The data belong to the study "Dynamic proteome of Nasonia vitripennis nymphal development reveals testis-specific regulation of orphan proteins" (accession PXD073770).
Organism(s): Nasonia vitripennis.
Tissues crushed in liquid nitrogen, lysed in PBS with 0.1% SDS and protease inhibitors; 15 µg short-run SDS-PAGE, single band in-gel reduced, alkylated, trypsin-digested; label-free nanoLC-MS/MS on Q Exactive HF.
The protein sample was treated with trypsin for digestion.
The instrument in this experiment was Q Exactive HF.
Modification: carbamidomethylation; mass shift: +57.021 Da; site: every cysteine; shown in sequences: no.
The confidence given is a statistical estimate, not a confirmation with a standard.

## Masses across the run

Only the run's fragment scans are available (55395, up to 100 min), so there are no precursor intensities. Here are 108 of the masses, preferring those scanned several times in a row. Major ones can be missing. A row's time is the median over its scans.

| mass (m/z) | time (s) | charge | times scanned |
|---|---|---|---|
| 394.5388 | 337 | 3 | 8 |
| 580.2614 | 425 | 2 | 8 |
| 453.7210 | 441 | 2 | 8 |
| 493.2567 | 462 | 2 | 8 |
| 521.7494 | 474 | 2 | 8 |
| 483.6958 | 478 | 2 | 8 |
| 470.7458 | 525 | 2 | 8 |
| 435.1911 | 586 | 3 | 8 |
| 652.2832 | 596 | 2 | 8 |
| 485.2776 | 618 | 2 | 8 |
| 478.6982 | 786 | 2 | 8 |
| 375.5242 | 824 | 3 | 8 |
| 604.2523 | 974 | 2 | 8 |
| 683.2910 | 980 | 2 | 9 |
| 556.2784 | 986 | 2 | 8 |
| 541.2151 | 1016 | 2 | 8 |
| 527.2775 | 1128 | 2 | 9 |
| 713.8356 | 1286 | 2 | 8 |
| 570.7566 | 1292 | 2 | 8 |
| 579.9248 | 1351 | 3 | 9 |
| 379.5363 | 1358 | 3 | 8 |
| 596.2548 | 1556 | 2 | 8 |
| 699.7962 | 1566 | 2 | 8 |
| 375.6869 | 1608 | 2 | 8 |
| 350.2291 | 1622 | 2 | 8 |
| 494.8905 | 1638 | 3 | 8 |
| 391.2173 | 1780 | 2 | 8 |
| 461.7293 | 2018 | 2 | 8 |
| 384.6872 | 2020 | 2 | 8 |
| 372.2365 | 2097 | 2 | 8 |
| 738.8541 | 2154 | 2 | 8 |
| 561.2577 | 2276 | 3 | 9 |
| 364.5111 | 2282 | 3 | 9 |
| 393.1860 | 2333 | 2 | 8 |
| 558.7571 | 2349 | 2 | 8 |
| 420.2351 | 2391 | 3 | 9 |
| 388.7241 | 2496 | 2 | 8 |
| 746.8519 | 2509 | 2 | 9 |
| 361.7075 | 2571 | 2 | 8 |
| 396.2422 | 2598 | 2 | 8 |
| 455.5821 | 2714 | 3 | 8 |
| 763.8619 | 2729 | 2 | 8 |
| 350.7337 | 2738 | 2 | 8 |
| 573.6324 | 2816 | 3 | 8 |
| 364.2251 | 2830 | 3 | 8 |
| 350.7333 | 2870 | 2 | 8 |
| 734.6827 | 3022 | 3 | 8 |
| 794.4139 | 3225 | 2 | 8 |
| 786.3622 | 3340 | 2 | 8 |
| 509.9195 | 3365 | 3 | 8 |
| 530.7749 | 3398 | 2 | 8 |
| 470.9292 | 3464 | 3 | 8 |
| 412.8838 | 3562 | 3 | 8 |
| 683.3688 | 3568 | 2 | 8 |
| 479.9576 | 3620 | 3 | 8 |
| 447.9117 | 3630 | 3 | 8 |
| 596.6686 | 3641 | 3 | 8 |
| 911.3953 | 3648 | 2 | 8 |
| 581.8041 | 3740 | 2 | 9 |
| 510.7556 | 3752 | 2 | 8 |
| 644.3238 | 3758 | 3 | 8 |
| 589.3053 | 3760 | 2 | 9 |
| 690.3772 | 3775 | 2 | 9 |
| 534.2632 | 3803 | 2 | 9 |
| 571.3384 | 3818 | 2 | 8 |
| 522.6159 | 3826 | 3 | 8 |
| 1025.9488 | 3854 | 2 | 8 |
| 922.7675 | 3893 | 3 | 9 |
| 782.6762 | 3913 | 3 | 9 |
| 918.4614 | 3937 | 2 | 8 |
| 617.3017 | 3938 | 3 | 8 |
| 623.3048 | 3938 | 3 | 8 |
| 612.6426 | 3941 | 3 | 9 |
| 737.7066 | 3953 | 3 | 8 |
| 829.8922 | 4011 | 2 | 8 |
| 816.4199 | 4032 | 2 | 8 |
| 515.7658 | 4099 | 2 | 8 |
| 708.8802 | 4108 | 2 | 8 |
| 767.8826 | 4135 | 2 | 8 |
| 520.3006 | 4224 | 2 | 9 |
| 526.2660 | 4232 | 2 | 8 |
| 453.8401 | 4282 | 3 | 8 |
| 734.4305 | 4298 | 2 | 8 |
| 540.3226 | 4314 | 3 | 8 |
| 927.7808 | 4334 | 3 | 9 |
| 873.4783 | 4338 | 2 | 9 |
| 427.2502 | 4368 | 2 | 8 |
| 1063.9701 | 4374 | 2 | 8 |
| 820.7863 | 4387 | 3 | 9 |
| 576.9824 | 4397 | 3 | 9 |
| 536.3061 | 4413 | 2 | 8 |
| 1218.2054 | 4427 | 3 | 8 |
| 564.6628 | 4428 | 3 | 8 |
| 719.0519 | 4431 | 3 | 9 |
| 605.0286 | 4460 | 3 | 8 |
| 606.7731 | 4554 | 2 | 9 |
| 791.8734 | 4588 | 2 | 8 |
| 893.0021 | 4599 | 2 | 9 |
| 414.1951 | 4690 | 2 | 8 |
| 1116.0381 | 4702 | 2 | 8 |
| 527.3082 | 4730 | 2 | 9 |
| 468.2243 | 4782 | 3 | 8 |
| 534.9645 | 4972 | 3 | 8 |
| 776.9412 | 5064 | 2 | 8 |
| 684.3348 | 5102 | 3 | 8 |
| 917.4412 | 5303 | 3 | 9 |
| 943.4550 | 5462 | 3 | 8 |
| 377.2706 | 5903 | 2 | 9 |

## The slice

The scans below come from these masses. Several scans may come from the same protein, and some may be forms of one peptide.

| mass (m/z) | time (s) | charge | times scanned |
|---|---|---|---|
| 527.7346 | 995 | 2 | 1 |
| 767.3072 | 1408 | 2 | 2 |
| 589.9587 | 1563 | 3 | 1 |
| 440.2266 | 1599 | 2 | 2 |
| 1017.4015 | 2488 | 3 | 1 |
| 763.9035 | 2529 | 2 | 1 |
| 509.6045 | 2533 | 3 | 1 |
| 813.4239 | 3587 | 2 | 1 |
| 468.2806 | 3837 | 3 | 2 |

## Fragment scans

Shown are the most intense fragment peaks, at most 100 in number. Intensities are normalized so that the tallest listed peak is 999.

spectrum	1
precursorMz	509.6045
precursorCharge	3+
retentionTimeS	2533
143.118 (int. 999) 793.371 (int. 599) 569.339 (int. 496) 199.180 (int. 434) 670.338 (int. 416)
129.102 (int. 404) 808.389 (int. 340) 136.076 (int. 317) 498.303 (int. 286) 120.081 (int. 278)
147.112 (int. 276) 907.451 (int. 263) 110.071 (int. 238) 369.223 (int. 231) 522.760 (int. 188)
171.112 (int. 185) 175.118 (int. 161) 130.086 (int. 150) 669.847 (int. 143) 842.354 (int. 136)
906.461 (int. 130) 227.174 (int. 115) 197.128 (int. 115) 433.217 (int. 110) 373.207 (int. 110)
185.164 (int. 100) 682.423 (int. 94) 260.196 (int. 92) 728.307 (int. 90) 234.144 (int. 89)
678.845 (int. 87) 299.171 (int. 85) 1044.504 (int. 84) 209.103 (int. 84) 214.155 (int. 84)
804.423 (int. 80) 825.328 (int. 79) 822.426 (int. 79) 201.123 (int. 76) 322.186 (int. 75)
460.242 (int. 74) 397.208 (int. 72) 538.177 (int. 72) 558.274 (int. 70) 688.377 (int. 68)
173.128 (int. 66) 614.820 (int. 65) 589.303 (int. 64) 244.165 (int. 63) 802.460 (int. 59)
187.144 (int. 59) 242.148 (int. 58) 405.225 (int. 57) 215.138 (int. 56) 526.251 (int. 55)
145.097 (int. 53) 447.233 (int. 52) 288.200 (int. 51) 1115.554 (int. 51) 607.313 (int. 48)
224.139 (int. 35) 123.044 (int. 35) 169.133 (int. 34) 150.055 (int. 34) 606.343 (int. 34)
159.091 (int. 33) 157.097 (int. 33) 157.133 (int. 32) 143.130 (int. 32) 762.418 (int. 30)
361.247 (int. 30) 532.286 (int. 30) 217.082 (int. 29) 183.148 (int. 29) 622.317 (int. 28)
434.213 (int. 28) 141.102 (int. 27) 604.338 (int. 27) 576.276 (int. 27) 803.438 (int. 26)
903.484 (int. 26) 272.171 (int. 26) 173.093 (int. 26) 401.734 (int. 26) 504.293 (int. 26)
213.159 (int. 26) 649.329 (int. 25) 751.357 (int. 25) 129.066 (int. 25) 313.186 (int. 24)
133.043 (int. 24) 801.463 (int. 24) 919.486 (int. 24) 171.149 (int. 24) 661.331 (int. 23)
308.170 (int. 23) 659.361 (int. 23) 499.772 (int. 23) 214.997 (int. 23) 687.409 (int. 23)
Fragment annotation: 110.07: imm. H, 129.10: y1-H2O, 130.09: y1-NH3, 133.04: imm. C(cam), 143.12: a2, 147.11: y1, 171.11: b2, 260.20: y2, 299.17: b3, 308.17: internal AHV, 313.19: internal QLA, 322.19: internal LAH, 361.25: y3, 522.76: y9++, 558.27: y10++, 614.82: y11++, 622.32: y5, 669.85: y12-H2O++, 670.34: y12-NH3++, 678.85: y12++, 751.36: y6, 808.39: y7, 907.45: y8, 1044.50: y9, 1115.55: y10
Proposed sequence: GIQLAHVGECTTLK, secure

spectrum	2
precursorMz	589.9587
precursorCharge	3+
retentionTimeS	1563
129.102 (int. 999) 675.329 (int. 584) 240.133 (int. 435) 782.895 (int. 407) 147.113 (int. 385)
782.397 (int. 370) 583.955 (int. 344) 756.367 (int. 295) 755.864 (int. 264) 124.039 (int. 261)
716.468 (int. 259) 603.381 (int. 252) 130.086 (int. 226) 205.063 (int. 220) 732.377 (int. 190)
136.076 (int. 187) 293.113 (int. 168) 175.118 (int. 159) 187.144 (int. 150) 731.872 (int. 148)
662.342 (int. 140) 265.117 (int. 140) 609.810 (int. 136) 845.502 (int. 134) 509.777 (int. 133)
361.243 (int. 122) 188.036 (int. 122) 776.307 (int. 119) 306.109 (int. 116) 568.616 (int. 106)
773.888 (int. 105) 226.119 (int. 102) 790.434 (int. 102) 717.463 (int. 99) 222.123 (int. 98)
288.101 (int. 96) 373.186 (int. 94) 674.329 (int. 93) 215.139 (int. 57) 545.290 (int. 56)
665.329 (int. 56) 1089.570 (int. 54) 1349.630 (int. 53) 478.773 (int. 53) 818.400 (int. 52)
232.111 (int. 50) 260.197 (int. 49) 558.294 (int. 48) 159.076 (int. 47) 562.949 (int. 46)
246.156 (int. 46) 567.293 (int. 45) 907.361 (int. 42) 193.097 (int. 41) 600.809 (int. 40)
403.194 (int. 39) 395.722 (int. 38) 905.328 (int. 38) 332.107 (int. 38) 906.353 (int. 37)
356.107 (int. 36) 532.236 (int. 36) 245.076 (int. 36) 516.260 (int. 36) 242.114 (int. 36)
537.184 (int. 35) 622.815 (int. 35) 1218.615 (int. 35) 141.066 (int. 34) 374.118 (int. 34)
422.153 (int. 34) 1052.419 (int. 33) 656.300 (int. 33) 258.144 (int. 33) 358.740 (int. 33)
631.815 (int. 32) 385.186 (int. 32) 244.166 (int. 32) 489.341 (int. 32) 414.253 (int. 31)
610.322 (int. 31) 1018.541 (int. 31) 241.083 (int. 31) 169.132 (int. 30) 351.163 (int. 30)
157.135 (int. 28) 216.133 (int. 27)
Fragment annotation: -
Proposed sequence: not identified

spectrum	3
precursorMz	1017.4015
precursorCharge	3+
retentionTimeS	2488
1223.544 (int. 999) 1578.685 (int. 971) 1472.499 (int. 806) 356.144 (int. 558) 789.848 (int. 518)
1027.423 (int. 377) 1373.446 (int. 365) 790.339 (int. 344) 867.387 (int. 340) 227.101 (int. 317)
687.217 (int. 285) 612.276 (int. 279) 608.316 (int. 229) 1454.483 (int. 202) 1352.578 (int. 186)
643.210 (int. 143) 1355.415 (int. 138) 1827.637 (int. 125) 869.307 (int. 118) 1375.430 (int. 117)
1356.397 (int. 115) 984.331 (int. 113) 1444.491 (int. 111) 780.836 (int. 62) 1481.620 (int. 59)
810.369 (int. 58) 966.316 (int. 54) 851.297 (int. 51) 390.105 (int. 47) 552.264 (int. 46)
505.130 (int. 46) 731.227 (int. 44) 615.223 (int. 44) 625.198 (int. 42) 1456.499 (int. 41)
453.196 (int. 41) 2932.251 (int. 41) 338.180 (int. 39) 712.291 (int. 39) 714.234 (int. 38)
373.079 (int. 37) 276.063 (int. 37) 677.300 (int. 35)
Fragment annotation: 227.10: internal PE, 276.06: internal DC, 338.18: y2, 356.14: internal PEE, 390.11: internal DCN, 453.20: internal PEEP, 505.13: internal DCND, 552.26: internal PEEPV, 608.32: y5, 612.28: y11++, 625.20: b5-H2O, 643.21: b5, 687.22: b11++, 712.29: internal PEEPVC, 731.23: internal PEDCND, 780.84: y14-H2O++, 789.85: y14++, 810.37: y7, 851.30: b7-H2O, 867.39: y8, 869.31: b7, 966.32: b8-H2O, 984.33: b8, 1027.42: y9, 1223.54: y11, 1352.58: y12, 1355.42: b11-H2O, 1356.40: b11-NH3, 1373.45: b11, 1454.48: b12-H2O, 1472.50: b12, 1481.62: y13, 1578.69: y14, 1827.64: b15
Proposed sequence: ESEHCPEDCNDVPEEPVCGSDGNVYR, secure

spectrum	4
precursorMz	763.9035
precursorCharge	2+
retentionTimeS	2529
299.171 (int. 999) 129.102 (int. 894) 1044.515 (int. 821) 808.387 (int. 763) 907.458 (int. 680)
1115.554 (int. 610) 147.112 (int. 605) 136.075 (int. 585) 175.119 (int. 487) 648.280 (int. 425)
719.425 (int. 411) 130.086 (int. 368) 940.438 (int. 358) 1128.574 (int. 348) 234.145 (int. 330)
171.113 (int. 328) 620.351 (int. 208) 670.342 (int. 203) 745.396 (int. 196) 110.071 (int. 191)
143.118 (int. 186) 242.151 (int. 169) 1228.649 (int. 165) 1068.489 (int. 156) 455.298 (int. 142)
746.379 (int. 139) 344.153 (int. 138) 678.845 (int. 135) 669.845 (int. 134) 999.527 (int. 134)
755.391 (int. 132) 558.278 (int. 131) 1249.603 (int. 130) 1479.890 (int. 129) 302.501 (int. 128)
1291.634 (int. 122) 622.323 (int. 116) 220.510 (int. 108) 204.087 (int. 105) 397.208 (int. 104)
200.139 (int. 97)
Same neutral mass as scan 1, in a different charge state and at about the same time. Recurring here: scan 1's y1, y5, y7, y8, y9, y10, y10++ and y12++.
Fragment annotation: 110.07: imm. H, 129.10: y1-H2O, 130.09: y1-NH3, 143.12: a2, 147.11: y1, 171.11: b2, 242.15: internal IQ, 299.17: b3, 558.28: y10++, 620.35: b6, 622.32: y5, 669.85: y12-H2O++, 670.34: y12-NH3++, 678.85: y12++, 719.43: b7, 755.39: precursor-NH3++, 808.39: y7, 907.46: y8, 1044.52: y9, 1115.55: y10, 1228.65: y11, 1249.60: b12-H2O
Proposed sequence: GIQLAHVGECTTLK, secure

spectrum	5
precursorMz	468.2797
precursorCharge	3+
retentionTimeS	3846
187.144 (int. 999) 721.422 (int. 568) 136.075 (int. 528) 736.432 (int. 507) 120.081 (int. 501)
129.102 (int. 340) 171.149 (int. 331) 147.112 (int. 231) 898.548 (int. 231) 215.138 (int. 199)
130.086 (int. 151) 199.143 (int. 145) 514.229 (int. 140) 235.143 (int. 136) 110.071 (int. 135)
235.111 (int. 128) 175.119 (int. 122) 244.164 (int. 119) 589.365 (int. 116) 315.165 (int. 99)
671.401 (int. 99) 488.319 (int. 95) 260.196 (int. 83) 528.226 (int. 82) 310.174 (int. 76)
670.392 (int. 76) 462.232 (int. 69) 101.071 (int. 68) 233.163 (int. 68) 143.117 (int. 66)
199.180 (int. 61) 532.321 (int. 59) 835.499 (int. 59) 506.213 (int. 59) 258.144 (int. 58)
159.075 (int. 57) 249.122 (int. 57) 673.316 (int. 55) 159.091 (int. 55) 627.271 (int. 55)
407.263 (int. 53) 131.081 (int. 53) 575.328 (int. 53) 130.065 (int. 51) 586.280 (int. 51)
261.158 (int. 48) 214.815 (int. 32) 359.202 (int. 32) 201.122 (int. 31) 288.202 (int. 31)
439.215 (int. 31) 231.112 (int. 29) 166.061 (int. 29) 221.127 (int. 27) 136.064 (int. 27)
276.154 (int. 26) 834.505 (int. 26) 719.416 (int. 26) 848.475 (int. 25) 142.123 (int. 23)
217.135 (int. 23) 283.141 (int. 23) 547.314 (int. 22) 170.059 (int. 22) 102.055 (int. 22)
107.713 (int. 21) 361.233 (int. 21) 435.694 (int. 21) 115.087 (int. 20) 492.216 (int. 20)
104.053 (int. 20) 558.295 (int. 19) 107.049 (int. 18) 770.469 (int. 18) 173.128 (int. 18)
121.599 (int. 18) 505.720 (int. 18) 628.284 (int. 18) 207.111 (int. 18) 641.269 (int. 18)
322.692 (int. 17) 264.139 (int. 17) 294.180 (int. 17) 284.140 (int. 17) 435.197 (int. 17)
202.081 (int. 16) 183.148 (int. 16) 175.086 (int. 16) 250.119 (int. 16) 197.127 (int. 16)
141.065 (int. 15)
Fragment annotation: -
Proposed sequence: unassigned

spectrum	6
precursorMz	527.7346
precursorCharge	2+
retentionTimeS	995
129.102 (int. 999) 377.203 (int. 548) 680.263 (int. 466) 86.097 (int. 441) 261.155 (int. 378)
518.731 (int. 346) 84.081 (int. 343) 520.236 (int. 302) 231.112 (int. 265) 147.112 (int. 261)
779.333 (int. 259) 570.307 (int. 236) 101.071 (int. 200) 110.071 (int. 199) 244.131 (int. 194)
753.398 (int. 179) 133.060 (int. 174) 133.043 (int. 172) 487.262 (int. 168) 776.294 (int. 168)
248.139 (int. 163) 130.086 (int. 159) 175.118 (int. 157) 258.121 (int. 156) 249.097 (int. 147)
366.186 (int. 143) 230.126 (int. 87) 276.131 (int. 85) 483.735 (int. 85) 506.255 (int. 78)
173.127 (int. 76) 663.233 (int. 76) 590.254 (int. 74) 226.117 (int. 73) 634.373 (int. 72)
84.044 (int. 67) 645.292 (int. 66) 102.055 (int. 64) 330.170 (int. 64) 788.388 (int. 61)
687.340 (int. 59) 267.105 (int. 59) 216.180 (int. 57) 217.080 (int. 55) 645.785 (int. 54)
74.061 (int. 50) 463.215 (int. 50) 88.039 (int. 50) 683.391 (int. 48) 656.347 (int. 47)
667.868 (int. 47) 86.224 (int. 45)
Fragment annotation: 84.04: imm. Q-NH3, 84.08: imm. K-NH3, 88.04: imm. D, 101.07: a1, 129.10: y1-H2O, 130.09: y1-NH3, 133.04: imm. C(cam), 147.11: y1, 244.13: y2-NH3, 248.14: a2, 258.12: b2-H2O, 261.16: y2, 276.13: b2, 463.22: y4, 518.73: precursor-H2O++, 520.24: y5, 663.23: y6-NH3, 680.26: y6, 776.29: b7-H2O, 779.33: y7
Proposed sequence: QFVCGSDNK, secure

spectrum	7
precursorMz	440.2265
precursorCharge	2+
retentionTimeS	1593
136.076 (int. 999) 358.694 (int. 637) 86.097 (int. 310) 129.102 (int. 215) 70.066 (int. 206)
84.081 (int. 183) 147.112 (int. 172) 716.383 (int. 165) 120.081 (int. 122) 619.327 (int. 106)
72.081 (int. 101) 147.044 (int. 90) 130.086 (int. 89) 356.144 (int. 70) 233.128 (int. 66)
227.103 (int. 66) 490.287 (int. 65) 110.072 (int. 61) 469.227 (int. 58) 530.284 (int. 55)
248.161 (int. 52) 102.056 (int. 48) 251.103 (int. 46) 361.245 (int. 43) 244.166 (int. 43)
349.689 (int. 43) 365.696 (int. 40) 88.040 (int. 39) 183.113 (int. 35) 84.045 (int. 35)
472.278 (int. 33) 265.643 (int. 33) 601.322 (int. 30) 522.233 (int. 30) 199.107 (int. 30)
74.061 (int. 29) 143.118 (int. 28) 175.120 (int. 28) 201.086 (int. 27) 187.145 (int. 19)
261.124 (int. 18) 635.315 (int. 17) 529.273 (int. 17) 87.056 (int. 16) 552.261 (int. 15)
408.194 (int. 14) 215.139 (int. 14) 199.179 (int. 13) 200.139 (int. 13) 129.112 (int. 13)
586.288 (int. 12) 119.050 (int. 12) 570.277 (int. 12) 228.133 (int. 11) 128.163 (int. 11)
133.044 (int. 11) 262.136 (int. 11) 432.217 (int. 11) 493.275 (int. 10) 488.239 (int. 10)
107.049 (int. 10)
Fragment annotation: 70.07: imm. P, 74.06: imm. T, 84.05: imm. E-H2O, 84.08: imm. K-NH3, 86.10: imm. L/I, 102.06: imm. E, 129.10: y1-H2O, 130.09: y1-NH3, 136.08: imm. Y, 147.11: y1, 187.15: internal LT-CO, 199.11: internal PE-CO, 215.14: internal LT, 227.10: internal PE, 233.13: a2, 248.16: y2, 261.12: b2, 349.69: y6-H2O++, 356.14: internal PEE, 358.69: y6++, 361.25: y3, 469.23: internal PEEL, 472.28: y4-H2O, 490.29: y4, 570.28: internal PEELT, 601.32: y5-H2O, 619.33: y5, 716.38: y6
Proposed sequence: YPEELTK, uncertain; alternatively YPEEITK, uncertain
These differ only by I and L, which have the same mass.

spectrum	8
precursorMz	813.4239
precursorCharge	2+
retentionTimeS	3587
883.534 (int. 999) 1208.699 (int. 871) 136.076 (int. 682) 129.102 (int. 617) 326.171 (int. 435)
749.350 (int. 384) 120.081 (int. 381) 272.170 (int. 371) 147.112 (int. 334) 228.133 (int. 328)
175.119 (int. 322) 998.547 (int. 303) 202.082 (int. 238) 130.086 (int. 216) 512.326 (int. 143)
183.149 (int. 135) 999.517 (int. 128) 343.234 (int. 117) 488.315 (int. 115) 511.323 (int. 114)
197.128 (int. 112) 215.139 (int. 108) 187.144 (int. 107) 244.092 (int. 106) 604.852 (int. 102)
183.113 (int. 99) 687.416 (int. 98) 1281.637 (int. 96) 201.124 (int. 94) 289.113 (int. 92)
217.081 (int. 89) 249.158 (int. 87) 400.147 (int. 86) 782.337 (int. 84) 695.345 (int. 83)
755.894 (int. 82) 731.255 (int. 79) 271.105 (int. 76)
Fragment annotation: 175.12: y1, 202.08: b2, 271.11: b3-H2O, 289.11: b3, 326.17: internal PLD, 400.15: b4-H2O, 604.85: y11++, 687.42: y6, 883.53: y8, 1208.70: y11
Proposed sequence: SNSEPLDPVTVNVVR, probable

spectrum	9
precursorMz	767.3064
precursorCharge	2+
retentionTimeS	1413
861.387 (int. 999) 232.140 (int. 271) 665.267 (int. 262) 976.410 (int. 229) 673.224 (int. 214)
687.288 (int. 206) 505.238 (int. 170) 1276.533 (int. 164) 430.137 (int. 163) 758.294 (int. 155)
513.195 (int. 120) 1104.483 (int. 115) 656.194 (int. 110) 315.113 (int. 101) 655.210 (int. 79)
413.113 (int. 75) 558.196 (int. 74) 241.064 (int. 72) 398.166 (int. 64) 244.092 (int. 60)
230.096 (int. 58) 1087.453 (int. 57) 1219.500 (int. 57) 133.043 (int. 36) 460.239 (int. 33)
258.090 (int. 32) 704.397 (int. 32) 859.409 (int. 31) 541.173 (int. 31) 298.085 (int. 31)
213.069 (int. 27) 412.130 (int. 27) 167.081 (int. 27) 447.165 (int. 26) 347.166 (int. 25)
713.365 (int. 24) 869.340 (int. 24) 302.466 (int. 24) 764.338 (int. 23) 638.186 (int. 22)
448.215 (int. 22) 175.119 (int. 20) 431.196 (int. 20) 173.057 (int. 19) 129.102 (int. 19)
Fragment annotation: 133.04: a1, 173.06: internal GD, 175.12: y1, 230.10: a2, 232.14: y2, 244.09: internal DQ, 258.09: b2, 315.11: b3, 347.17: y3, 398.17: internal PGDQ, 412.13: b4-H2O, 430.14: b4, 431.20: y8++, 448.22: y4, 505.24: y5, 513.20: internal PGDQD, 541.17: b5-NH3, 558.20: b5, 655.21: b6-H2O, 656.19: b6-NH3, 665.27: y6, 673.22: b6, 687.29: y13++, 758.29: precursor-H2O++, 764.34: y7, 861.39: y8, 869.34: b8, 976.41: y9, 1087.45: y10-NH3, 1104.48: y10, 1219.50: y11, 1276.53: y12
Proposed sequence: CPGDQDPVCGTDGR, secure

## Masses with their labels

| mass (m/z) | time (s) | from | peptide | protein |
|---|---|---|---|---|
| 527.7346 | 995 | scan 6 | QFVCGSDNK | Kazal-like domain-containing protein (A0A7M7HE12) |
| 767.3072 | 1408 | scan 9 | CPGDQDPVCGTDGR | Kazal-like domain-containing protein (A0A7M7HE12) |
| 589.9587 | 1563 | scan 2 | unassigned | - |
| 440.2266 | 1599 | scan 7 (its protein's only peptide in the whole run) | YPEELTK (I or L uncertain) | Microtubule-associated protein futsch (A0A7M7HGD8) (rests on one peptide) |
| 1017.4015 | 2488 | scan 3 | ESEHCPEDCNDVPEEPVCGSDGNVYR | Kazal-like domain-containing protein (A0A7M7HE12) |
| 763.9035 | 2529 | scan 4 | GIQLAHVGECTTLK | Kazal-like domain-containing protein (A0A7M7HE12) |
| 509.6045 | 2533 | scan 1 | GIQLAHVGECTTLK | Kazal-like domain-containing protein (A0A7M7HE12) |
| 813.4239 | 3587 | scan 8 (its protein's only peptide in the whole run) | SNSEPLDPVTVNVVR | Peptidase S1 domain-containing protein (A0A7M7IXN2) (rests on one peptide) |
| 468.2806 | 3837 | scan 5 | unassigned | - |

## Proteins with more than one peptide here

- Scans 1, 3, 4, 6 and 9: 4 peptides of Kazal-like domain-containing protein (100118593, A0A7M7HE12). These scans cover residues 79-92, 322-361 and 398-406 of its 496 residues.